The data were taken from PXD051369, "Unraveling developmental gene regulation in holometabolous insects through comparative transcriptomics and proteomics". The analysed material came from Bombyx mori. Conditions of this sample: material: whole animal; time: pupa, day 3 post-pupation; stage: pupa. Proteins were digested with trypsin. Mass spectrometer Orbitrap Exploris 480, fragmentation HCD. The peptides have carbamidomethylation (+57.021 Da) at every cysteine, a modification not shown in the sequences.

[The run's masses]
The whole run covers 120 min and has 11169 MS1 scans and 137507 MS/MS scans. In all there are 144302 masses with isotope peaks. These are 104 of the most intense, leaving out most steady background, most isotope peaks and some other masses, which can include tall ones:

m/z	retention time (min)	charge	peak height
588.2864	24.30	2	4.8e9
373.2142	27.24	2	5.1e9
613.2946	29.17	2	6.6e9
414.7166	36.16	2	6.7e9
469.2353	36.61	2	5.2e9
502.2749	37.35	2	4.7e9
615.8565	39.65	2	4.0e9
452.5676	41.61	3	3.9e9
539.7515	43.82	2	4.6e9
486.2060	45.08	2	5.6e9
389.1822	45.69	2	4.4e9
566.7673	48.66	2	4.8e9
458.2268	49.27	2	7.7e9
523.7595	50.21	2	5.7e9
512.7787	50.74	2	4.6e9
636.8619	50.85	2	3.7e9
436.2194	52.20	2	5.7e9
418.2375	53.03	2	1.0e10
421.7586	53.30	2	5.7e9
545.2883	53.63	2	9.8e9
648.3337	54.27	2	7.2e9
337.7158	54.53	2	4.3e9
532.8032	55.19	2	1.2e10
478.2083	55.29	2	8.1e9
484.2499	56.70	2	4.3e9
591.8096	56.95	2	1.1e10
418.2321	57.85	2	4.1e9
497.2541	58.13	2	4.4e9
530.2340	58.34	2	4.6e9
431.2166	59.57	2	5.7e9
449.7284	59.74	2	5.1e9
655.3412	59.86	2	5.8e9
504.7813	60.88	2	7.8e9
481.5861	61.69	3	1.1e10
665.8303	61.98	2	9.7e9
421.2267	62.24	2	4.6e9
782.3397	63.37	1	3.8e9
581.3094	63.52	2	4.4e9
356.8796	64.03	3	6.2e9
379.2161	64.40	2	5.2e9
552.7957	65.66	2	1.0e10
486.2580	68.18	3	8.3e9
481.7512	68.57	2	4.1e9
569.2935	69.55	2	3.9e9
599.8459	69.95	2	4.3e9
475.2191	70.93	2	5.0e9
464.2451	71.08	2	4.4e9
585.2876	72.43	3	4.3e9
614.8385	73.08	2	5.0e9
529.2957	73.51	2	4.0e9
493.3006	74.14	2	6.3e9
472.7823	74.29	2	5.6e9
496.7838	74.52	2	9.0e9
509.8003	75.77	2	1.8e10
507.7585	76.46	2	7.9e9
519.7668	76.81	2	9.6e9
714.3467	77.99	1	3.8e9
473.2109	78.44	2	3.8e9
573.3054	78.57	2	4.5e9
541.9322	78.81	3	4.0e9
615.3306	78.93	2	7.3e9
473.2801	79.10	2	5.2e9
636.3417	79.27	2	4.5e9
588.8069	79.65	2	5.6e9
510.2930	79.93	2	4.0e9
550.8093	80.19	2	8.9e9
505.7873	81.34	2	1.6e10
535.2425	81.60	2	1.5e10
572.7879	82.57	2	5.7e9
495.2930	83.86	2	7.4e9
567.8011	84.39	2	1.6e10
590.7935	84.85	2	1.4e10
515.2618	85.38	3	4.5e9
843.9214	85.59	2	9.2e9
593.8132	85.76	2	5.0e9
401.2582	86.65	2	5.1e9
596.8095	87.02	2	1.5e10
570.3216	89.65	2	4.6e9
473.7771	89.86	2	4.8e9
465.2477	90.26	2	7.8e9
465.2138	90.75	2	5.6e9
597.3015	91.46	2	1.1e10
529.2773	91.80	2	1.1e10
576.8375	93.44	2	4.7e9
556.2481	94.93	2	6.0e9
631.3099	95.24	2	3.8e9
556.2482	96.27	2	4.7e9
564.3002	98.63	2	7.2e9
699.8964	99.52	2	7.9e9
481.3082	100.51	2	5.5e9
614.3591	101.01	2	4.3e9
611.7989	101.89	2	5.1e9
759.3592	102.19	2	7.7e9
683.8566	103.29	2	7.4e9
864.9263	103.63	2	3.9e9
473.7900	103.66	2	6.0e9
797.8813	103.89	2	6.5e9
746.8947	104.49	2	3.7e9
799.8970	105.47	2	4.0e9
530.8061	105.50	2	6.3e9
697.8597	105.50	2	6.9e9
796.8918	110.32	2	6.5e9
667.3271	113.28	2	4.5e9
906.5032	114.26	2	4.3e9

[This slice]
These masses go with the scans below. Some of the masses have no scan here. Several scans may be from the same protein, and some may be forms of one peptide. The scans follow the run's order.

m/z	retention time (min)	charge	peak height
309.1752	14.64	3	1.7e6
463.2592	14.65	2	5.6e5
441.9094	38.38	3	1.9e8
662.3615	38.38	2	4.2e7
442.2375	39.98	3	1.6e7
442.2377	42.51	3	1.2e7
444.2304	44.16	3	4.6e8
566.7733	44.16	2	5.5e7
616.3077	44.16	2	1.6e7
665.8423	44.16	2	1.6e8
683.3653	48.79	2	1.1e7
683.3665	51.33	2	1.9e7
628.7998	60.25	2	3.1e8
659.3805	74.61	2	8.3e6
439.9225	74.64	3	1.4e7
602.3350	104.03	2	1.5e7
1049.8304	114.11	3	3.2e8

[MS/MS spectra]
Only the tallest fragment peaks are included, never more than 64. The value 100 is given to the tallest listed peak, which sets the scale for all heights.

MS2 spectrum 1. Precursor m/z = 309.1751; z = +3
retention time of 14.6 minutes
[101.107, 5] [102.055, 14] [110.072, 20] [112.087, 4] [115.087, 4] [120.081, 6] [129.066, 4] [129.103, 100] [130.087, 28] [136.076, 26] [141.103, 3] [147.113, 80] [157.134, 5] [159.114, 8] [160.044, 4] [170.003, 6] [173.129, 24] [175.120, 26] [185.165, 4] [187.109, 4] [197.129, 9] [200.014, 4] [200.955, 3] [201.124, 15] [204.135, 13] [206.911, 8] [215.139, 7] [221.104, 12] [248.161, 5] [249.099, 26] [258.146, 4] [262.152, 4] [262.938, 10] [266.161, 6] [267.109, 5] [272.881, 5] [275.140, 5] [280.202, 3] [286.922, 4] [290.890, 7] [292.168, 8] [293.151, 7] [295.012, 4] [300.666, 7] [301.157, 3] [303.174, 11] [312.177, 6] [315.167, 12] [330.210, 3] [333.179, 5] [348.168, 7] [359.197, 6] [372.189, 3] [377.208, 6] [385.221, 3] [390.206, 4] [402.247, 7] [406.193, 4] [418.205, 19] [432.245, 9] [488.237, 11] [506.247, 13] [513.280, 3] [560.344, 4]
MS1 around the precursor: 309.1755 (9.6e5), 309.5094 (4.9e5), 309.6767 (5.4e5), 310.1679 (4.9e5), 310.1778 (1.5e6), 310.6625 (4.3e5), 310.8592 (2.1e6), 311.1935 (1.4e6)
Matched peaks:
- 147.113: y1 +K
- 204.135: y2 +G
- 333.179: y3 +E
- 432.245: y4 +V
- 560.344: y5 +K
- 330.210: y6(2+) +V
- 266.161: y7(3+) +H
- 267.109: b2 +EH
- 390.206: b7(2+)
- 129.103: y1-18
- 130.087: y1-17
- 187.109: y2-17
- 315.167: y3-18
- 249.099: b2-18
- 348.168: b3-18
- 102.055: a1
- 303.174: precursor-18(3+)
- 101.107: immonium K
- 110.072: immonium H
Sequences that fit: {"EHVKVEGK": 0.99}

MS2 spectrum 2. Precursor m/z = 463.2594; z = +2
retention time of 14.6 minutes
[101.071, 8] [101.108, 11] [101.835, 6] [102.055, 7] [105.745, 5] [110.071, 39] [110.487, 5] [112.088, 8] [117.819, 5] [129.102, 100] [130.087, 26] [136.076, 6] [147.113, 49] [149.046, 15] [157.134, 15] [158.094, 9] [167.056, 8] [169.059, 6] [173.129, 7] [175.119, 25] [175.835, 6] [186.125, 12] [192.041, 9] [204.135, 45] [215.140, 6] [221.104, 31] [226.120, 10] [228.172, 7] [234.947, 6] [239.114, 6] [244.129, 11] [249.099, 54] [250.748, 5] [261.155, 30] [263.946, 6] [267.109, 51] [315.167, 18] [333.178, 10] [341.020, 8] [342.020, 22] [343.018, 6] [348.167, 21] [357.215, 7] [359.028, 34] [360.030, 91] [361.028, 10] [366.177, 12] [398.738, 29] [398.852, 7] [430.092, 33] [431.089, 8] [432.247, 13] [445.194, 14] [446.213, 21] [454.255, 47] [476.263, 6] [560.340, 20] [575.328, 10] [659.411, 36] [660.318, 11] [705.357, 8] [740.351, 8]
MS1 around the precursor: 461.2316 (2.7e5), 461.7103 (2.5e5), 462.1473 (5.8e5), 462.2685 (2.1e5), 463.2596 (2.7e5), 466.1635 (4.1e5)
Same neutral mass as scan 1, at another charge and at about the same time. The peaks in common include scan 1's b2, y1, y2, y3, y4 and y5.
Matched peaks:
- 147.113: y1 +K
- 204.135: y2 +G
- 333.178: y3 +E
- 432.247: y4 +V
- 560.340: y5 +K
- 659.411: y6 +V
- 398.738: y7(2+) +H
- 267.109: b2 +EH
- 366.177: b3 +V
- 129.102: y1-18
- 130.087: y1-17
- 186.125: y2-18
- 315.167: y3-18
- 249.099: b2-18
- 348.167: b3-18
- 476.263: b4-18
- 575.328: b5-18
- 705.357: b6-17
- 102.055: a1
- 239.114: a2
- 454.255: precursor-18(2+)
- 228.172: internal-VK
- 357.215: internal-KVE
- 101.108: immonium K
- 110.071: immonium H
Sequences that fit: {"EHVKVEGK": 0.99}

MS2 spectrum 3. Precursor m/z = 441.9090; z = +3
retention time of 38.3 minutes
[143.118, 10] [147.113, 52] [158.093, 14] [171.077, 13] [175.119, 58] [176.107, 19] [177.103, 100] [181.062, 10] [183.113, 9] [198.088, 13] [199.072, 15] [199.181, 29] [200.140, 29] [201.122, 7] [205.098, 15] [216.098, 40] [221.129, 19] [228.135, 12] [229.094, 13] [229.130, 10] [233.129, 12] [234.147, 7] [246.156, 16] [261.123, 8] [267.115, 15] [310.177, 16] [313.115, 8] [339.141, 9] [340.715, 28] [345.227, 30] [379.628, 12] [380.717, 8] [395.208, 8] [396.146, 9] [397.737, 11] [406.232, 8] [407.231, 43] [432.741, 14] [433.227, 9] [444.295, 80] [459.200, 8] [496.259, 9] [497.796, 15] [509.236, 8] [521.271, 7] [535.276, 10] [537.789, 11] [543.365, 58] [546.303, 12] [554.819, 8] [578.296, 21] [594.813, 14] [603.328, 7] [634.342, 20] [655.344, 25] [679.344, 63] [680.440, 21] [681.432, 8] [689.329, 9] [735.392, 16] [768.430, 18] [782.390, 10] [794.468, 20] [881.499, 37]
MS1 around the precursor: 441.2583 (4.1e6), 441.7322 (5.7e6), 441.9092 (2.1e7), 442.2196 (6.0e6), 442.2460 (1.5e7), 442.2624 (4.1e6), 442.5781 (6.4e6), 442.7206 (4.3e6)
Matched peaks:
- 175.119: y1 +R
- 246.156: y2 +A
- 345.227: y3 +V
- 444.295: y4 +V
- 543.365: y5 +V
- 340.715: y6(2+) +H
- 794.468: y7 +N
- 397.737: y7(2+)
- 881.499: y8 +S
- 497.796: y9(2+) +L
- 554.819: y10(2+) +N
- 216.098: b2 +TN
- 158.093: y1-17
- 229.130: y2-17
- 432.741: y8-17(2+)
- 546.303: y10-17(2+)
- 603.328: y11-17(2+)
- 198.088: b2-18
- 199.072: b2-17
- 313.115: b3-17
- 339.141: internal-SNH
Sequences that fit: {"TNNLSNHVVVAR": 0.99}
Looks chimeric with: GFTGNPYK/2 at m/z 442.22, with y1 147.113, b2 205.098, y2 310.177, y3 407.231, y4 521.271, y5 578.296, y6 679.344

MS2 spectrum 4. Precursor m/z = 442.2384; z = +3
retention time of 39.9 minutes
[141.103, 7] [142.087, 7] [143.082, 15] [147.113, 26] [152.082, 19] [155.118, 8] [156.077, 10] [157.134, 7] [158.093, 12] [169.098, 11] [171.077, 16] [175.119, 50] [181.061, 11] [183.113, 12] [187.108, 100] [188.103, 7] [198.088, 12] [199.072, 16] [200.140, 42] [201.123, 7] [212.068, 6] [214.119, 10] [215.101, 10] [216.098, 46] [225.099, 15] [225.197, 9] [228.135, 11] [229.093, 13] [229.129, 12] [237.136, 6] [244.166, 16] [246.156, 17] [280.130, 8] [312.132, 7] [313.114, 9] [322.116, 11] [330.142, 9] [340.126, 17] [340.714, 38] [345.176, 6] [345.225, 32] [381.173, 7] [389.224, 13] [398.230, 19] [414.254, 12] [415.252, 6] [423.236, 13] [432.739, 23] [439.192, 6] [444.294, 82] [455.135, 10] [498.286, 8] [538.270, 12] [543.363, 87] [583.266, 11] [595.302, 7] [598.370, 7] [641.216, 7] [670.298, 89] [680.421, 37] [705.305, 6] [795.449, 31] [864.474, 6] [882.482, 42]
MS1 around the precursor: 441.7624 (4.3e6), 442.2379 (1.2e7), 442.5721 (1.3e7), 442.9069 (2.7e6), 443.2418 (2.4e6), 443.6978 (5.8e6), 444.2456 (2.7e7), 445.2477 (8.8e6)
Compared with scan 3, the neutral mass is about 0.99 Da heavier. Shared peaks include scan 3's b2, y1, y2, y3, y4, y5 and y6(2+). Shifted by that mass, divided by the ion's charge: that scan's y7 to 795.449, y7(2+) to 398.230, y8 to 882.482, y9(2+) to 498.286.
Matched peaks:
- 175.119: y1 +R
- 246.156: y2 +A
- 345.225: y3 +V
- 444.294: y4 +V
- 543.363: y5 +V
- 680.421: y6 +H
- 340.714: y6(2+)
- 795.449: y7 +N(+0.98)
- 398.230: y7(2+)
- 882.482: y8 +S
- 498.286: y9(2+) +L
- 216.098: b2 +TN
- 330.142: b3 +N
- 158.093: y1-17
- 229.129: y2-17
- 864.474: y8-18
- 432.739: y8-18(2+)
- 198.088: b2-18
- 199.072: b2-17
- 312.132: b3-18
- 313.114: b3-17
- 188.103: a2
- 183.113: internal-LS-18
- 200.140: internal-NL-28
- 201.123: internal-LS
- 228.135: internal-NL
- 229.093: internal-NN
- 237.136: internal-HV
- 322.116: internal-SN(+0.98)H-18
- 340.126: internal-SN(+0.98)H
- 439.192: internal-SN(+0.98)HV
Sequences that fit: {"TNNLSN(+0.98)HVVVAR": 0.99}

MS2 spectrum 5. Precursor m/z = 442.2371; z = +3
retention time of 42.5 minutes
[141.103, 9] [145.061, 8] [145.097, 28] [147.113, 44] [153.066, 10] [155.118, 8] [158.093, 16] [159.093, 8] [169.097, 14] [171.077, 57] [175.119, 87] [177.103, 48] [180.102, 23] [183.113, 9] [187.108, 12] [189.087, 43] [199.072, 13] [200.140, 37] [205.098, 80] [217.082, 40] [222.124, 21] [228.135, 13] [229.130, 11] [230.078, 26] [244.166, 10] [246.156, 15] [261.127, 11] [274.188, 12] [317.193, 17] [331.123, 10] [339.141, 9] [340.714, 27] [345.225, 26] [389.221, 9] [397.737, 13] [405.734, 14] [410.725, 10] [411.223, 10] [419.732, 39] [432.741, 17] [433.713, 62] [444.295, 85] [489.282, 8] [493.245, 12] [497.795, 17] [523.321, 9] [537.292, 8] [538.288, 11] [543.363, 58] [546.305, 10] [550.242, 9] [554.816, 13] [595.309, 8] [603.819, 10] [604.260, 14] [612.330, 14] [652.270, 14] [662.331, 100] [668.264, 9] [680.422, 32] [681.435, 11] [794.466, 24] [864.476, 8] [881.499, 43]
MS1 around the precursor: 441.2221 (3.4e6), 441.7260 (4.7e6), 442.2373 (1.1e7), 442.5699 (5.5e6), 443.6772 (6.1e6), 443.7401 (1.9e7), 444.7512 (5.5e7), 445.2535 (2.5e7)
Same precursor as scan 4, but 3 min later. A modification may sit on another residue here, which would move the fragments between the two sites. Shared peaks include scan 4's y1, y2, y3, y4, y5, y6 and y6(2+).
Matched peaks:
- 175.119: y1 +R
- 246.156: y2 +A
- 345.225: y3 +V
- 444.295: y4 +V
- 543.363: y5 +V
- 680.422: y6 +H
- 340.714: y6(2+)
- 794.466: y7 +N
- 397.737: y7(2+)
- 881.499: y8 +S
- 497.795: y9(2+) +L
- 554.816: y10(2+) +N
- 612.330: y11(2+) +N(+0.98)
- 217.082: b2 +TN(+0.98)
- 331.123: b3 +N
- 158.093: y1-17
- 229.130: y2-17
- 389.221: y7-17(2+)
- 864.476: y8-17
- 432.741: y8-17(2+)
- 489.282: y9-17(2+)
- 546.305: y10-17(2+)
- 603.819: y11-17(2+)
- 199.072: b2-18
- 189.087: a2
- 200.140: internal-NL-28
- 228.135: internal-NL
- 230.078: internal-N(+0.98)N
- 339.141: internal-SNH
Sequences that fit: {"TN(+0.98)NLSNHVVVAR": 0.99}

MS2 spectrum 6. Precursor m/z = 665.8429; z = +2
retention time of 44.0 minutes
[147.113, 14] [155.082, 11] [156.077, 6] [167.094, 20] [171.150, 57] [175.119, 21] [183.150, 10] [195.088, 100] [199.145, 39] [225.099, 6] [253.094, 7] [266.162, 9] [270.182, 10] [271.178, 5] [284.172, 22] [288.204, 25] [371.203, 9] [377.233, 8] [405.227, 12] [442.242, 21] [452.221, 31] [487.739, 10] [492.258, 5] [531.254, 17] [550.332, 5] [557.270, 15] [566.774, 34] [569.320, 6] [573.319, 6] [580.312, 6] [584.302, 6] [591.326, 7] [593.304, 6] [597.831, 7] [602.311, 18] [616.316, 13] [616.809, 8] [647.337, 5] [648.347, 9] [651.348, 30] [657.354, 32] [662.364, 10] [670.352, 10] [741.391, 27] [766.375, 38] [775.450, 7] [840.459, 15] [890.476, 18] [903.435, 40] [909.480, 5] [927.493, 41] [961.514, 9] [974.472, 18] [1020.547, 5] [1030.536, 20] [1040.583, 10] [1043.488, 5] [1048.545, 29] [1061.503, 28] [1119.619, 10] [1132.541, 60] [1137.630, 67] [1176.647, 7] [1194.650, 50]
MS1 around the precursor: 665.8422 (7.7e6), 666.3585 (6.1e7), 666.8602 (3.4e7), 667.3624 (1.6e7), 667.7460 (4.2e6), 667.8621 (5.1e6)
Matched peaks:
- 175.119: y1 +R
- 288.204: y2 +L
- 580.312: y4 +YE
- 651.348: y5 +A
- 766.375: y6 +D
- 903.435: y7 +H
- 452.221: y7(2+)
- 974.472: y8 +A
- 487.739: y8(2+)
- 1061.503: y9 +S
- 531.254: y9(2+)
- 1132.541: y10 +A
- 566.774: y10(2+)
- 199.145: b2 +VV
- 270.182: b3 +A
- 1043.488: b10
- 271.178: y2-17
- 171.150: a2
- 225.099: internal-HD-28
- 253.094: internal-HD
Sequences that fit: {"VVASAHDAYELR": 0.99}
Looks chimeric with: HGPISVAIDASHK/2 at m/z 666.36, with y1 147.113, b2 195.088, y2 284.172, y3 371.203, b4 405.227, y4 442.242, b5 492.258, y5 557.270, b6 591.326, b7 662.364, y6 670.352, y7 741.391, b8 775.450, y8 840.459, b9 890.476, y9 927.493, b10 961.514, y10 1040.583, b11 1048.545, y11 1137.630, y12 1194.650

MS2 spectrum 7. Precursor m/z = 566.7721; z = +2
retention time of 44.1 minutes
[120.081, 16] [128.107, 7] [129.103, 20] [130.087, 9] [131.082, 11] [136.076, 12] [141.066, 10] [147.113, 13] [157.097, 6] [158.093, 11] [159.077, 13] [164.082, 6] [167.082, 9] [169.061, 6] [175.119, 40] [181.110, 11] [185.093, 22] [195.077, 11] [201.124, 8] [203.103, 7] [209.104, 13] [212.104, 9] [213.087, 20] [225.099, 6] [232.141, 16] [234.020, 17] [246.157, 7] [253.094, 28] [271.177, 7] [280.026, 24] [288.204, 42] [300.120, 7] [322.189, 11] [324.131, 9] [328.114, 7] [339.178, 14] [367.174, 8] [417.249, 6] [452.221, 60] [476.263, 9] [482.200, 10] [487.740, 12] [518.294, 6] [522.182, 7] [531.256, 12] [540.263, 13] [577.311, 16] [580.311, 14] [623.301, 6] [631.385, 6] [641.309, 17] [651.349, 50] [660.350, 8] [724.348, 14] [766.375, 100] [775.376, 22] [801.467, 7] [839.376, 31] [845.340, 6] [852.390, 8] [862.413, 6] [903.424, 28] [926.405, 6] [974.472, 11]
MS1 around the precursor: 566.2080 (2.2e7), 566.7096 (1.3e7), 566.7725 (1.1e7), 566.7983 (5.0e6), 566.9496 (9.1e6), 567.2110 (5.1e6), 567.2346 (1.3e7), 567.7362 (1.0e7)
Relative to scan 6, the neutral mass is about 198.14 Da lighter. The two peak together, so the shorter may have broken off the longer in the ion source. Recurring here: scan 6's y2, y4, y5, y6, y7(2+), y8, y8(2+) and y9(2+). Moved by the same mass: scan 6's b10 to 845.340 (b8 here).
Matched peaks:
- 175.119: y1 +R
- 288.204: y2 +L
- 417.249: y3 +E
- 580.311: y4 +Y
- 651.349: y5 +A
- 766.375: y6 +D
- 452.221: y7(2+) +H
- 974.472: y8 +A
- 487.740: y8(2+)
- 531.256: y9(2+) +S
- 159.077: b2 +AS
- 367.174: b4 +AH
- 482.200: b5 +D
- 845.340: b8 +AYE
- 158.093: y1-17
- 271.177: y2-17
- 141.066: b2-18
- 212.104: b3-18
- 131.082: a2
- 339.178: a4
- 181.110: internal-AH-28
- 209.104: internal-AH
- 225.099: internal-HD-28
- 253.094: internal-HD
- 324.131: internal-AHD
- 136.076: immonium Y
Sequences that fit: {"ASAHDAYELR": 0.99}

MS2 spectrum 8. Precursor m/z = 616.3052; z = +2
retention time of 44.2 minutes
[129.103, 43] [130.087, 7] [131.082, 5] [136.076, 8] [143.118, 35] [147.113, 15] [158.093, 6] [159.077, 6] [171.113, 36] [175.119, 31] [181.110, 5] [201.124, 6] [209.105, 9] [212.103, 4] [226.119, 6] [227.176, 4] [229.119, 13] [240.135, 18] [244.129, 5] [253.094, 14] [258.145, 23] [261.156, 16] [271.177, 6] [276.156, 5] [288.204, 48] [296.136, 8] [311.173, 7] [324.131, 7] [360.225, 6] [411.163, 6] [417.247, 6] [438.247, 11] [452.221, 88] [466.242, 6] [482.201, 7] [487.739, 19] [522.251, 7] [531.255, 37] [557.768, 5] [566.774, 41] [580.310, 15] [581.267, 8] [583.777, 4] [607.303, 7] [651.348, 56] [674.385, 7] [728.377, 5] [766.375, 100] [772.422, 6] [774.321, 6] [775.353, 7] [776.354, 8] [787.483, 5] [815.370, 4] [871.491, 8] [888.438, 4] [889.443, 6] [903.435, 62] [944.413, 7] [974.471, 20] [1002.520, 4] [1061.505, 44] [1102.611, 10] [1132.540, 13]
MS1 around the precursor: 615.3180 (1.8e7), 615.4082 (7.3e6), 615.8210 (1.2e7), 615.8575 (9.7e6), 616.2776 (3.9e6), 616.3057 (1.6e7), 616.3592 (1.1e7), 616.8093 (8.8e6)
Compared with scan 7, this peptide measures about 99.07 Da heavier. The two peak together, so the shorter may have broken off the longer in the ion source. Shared peaks include scan 7's y3, y4, y5, y6, y7(2+), y8, y8(2+) and y9(2+). Moved by the same mass: that scan's b2 to 258.145 (b3 here), b4 to 466.242 (b5 here), b5 to 581.267 (b6 here), b8 to 944.413 (b9 here).
Matched peaks:
- 175.119: y1 +R
- 288.204: y2 +L
- 417.247: y3 +E
- 580.310: y4 +Y
- 651.348: y5 +A
- 766.375: y6 +D
- 903.435: y7 +H
- 452.221: y7(2+)
- 974.471: y8 +A
- 487.739: y8(2+)
- 1061.505: y9 +S
- 531.255: y9(2+)
- 1132.540: y10 +A
- 566.774: y10(2+)
- 171.113: b2 +VA
- 258.145: b3 +S
- 466.242: b5 +AH
- 581.267: b6 +D
- 815.370: b8 +AY
- 944.413: b9 +E
- 158.093: y1-17
- 271.177: y2-17
- 522.251: y9-18(2+)
- 557.768: y10-18(2+)
- 240.135: b3-18
- 311.173: b4-18
- 143.118: a2
- 438.247: a5
- 607.303: precursor-18(2+)
- 131.082: internal-AS-28
- 159.077: internal-AS
- 181.110: internal-AH-28
- 209.105: internal-AH
- 253.094: internal-HD
- 296.136: internal-SAH
- 324.131: internal-AHD
- 411.163: internal-SAHD
- 136.076: immonium Y
Sequences that fit: {"VASAHDAYELR": 0.99}

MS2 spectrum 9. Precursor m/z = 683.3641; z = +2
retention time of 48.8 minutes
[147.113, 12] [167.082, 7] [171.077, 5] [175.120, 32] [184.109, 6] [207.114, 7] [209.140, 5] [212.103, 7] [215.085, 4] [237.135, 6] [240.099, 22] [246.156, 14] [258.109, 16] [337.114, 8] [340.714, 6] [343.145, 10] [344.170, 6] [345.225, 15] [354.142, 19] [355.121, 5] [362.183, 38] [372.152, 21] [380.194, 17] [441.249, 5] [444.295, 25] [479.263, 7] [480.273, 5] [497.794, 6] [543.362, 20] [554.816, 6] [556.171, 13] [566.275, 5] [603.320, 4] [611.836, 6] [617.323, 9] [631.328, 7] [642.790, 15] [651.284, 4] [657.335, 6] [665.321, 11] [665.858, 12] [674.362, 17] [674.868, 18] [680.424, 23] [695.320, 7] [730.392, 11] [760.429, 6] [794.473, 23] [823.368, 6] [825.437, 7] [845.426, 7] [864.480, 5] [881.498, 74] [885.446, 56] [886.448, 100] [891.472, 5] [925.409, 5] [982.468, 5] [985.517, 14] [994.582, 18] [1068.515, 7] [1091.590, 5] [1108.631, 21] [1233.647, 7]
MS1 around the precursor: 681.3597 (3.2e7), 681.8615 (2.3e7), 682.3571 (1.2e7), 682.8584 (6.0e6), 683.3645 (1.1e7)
Against scan 3, this peptide measures about 42.01 Da heavier. Shared peaks include scan 3's y3, y4, y5, y6(2+), y7, y8, y9(2+) and y10(2+). Shifted by that mass: scan 3's b2 to 258.109.
Matched peaks:
- 175.120: y1 +R
- 246.156: y2 +A
- 345.225: y3 +V
- 444.295: y4 +V
- 543.362: y5 +V
- 680.424: y6 +H
- 340.714: y6(2+)
- 794.473: y7 +N
- 881.498: y8 +S
- 441.249: y8(2+)
- 994.582: y9 +L
- 497.794: y9(2+)
- 1108.631: y10 +N
- 554.816: y10(2+)
- 611.836: y11(2+) +N
- 258.109: b2 +(+42.01)-TN
- 372.152: b3 +N
- 823.368: b7
- 1091.590: y10-17
- 603.320: y11-17(2+)
- 240.099: b2-18
- 354.142: b3-18
- 674.362: precursor-18(2+)
- 209.140: internal-HV-28
- 237.135: internal-HV
- 674.868: precursor-18(2+) M+1
Sequences that fit: {"(+42.01)-TNNLSNHVVVAR": 0.80}

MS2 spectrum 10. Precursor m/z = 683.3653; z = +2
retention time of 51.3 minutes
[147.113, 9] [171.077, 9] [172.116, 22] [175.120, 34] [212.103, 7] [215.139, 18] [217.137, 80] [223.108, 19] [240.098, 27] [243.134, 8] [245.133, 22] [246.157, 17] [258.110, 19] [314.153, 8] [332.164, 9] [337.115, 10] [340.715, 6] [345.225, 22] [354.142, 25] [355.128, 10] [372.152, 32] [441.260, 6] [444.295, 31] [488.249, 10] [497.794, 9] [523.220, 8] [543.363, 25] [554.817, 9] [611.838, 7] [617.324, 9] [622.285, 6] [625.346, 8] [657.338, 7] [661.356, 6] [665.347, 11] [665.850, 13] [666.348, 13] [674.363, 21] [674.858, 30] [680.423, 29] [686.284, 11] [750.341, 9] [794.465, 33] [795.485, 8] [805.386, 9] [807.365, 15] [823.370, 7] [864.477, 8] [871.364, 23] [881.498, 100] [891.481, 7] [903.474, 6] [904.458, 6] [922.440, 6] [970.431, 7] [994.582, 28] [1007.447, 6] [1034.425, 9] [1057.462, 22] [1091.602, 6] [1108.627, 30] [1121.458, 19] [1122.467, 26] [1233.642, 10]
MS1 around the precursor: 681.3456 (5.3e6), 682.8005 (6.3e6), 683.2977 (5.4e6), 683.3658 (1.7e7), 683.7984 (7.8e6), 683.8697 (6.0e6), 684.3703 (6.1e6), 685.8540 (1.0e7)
Against scan 3, this peptide measures about 42.01 Da heavier. The peaks in common include scan 3's y3, y4, y5, y6(2+), y7, y8, y9(2+) and y10(2+). Shifted by that mass: that scan's b2 to 258.110.
Matched peaks:
- 175.120: y1 +R
- 246.157: y2 +A
- 345.225: y3 +V
- 444.295: y4 +V
- 543.363: y5 +V
- 680.423: y6 +H
- 340.715: y6(2+)
- 794.465: y7 +N
- 881.498: y8 +S
- 994.582: y9 +L
- 497.794: y9(2+)
- 1108.627: y10 +N
- 554.817: y10(2+)
- 611.838: y11(2+) +N
- 258.110: b2 +(+42.01)-TN
- 372.152: b3 +N
- 823.370: b7
- 922.440: b8 +V
- 864.477: y8-17
- 1091.602: y10-17
- 240.098: b2-18
- 354.142: b3-18
- 355.128: b3-17
- 674.363: precursor-18(2+)
- 674.858: precursor-17(2+)
Sequences that fit: {"(+42.01)-TNNLSNHVVVAR": 0.80}

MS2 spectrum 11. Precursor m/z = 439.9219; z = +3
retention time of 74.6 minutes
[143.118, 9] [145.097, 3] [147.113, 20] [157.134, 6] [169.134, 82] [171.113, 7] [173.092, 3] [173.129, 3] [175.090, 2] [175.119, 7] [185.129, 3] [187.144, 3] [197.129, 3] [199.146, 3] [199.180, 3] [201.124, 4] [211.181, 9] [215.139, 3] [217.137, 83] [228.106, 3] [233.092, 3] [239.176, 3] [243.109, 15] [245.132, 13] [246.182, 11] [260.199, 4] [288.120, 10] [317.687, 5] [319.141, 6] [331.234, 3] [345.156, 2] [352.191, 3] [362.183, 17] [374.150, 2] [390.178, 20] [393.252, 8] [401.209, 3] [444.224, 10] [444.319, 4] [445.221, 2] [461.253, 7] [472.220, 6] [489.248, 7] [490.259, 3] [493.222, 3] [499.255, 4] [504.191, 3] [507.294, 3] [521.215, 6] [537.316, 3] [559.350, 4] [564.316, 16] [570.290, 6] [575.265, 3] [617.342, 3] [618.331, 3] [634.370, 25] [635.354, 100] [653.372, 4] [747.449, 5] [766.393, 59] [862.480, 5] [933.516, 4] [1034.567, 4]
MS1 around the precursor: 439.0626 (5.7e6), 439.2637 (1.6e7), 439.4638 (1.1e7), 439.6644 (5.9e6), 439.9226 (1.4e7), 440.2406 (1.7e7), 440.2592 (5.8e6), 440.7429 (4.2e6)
Matched peaks:
- 175.119: y1 +R
- 537.316: y4 +FSK
- 634.370: y5 +P
- 317.687: y5(2+)
- 747.449: y6 +I
- 862.480: y7 +D
- 933.516: y8 +A
- 1034.567: y9 +T
- 171.113: b2 +VA
- 617.342: y5-17
- 143.118: a2
Sequences that fit: {"VAITADIPFSKR": 0.90}

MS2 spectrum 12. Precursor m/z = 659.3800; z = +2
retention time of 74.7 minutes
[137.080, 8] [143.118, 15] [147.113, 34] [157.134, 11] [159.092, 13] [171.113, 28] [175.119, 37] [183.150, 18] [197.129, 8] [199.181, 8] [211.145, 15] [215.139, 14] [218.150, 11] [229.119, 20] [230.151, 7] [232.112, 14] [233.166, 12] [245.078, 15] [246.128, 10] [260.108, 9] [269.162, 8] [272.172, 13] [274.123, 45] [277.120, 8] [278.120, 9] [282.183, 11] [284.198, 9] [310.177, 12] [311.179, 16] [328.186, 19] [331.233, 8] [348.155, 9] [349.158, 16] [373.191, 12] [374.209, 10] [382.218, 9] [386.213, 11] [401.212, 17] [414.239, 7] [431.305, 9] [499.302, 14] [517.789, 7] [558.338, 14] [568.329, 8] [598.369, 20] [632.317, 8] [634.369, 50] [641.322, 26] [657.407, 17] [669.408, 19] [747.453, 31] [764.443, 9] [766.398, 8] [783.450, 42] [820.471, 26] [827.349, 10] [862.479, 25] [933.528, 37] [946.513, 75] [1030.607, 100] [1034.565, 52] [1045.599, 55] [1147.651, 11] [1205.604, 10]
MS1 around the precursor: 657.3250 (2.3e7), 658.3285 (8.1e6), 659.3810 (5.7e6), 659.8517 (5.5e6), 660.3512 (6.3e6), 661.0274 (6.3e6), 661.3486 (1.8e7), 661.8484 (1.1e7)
The same neutral mass as scan 11, in a different charge state and at about the same time. Shared peaks include scan 11's b2, y1, y5, y6, y7 and y9.
Matched peaks:
- 175.119: y1 +R
- 634.369: y5
- 747.453: y6 +I
- 862.479: y7 +D
- 1034.565: y9 +TA
- 517.789: y9(2+)
- 1147.651: y10 +I
- 171.113: b2 +VA
- 284.198: b3 +I
- 143.118: a2
Sequences that fit: {"VAITADIPFSKR": 0.99}
Looks chimeric with: ICVYNAVINPR/2 at m/z 659.85, with y2 272.172, b2 274.123, b3 373.191, y3 386.213, y4 499.302, y5 598.369, y6 669.408, y7 783.450, y8 946.513

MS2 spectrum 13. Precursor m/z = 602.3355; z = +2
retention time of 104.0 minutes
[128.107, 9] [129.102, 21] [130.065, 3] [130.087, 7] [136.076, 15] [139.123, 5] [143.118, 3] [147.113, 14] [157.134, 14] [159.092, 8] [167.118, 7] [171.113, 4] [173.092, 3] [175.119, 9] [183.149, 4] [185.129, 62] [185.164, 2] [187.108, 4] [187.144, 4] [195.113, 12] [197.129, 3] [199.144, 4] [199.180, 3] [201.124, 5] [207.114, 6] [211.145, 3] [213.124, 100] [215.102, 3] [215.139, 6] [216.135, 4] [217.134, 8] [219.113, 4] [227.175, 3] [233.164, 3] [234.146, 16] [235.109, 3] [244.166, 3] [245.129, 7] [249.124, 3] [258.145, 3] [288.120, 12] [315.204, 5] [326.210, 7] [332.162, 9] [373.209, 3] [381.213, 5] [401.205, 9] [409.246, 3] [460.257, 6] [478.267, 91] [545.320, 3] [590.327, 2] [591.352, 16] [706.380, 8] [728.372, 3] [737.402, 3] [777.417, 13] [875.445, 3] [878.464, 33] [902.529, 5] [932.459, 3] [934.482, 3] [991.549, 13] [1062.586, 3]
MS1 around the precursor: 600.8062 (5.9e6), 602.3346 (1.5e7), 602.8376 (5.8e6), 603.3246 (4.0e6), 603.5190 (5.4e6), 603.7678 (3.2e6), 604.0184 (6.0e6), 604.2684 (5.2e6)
Matched peaks:
- 147.113: y1 +K
- 234.146: y2 +S
- 381.213: y3 +F
- 478.267: y4 +P
- 591.352: y5 +I
- 706.380: y6 +D
- 777.417: y7 +A
- 878.464: y8 +T
- 991.549: y9 +I
- 1062.586: y10 +A
- 213.124: b2 +(+42.01)-VA
- 326.210: b3 +I
- 129.102: y1-18
- 130.087: y1-17
- 216.135: y2-18
- 460.257: y4-18
- 195.113: b2-18
- 409.246: b4-18
- 185.129: a2
- 173.092: internal-TA
- 183.149: internal-IP-28
- 187.144: internal-IT-28
- 197.129: internal-IT-18
- 207.114: internal-FS-28
- 211.145: internal-IP
- 215.139: internal-IT
- 217.134: internal-PF-28
- 235.109: internal-FS
- 245.129: internal-PF
- 288.120: internal-TAD
- 332.162: internal-PFS
- 401.205: internal-ITAD
Sequences that fit: {"(+42.01)-VAITADIPFSK": 0.85}

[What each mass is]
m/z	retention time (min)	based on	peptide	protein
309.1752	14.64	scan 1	EHVKVEGK	RpL22
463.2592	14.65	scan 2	EHVKVEGK	RpL22
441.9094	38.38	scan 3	TNNLSNHVVVAR	RpL22
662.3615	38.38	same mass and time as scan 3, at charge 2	TNNLSNHVVVAR	RpL22
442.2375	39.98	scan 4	TNNLSN(+0.98)HVVVAR	RpL22
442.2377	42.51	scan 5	TN(+0.98)NLSNHVVVAR	RpL22
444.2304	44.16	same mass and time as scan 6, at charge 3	VVASAHDAYELR	RpL22
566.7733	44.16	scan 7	ASAHDAYELR	RpL22
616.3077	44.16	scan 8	VASAHDAYELR	RpL22
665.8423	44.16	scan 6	VVASAHDAYELR	RpL22
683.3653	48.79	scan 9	(+42.01)-TNNLSNHVVVAR (uncertain)	RpL22, if the peptide is right
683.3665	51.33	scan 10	(+42.01)-TNNLSNHVVVAR (uncertain)	RpL22, if the peptide is right
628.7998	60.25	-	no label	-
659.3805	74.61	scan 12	VAITADIPFSKR	RpL22
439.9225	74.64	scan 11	VAITADIPFSKR	RpL22
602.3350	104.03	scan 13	(+42.01)-VAITADIPFSK	RpL22
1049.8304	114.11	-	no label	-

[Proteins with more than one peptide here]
- Scans 1, 2, 3, 4, 5, 6, 7, 8, 11, 12 and 13: 7 peptides of Large ribosomal subunit protein eL22 (RpL22, Q5UAR7). These scans cover residues 65-84, 89-100 and 121-132 of its 147 residues. Scans 9 and 10 may belong here too.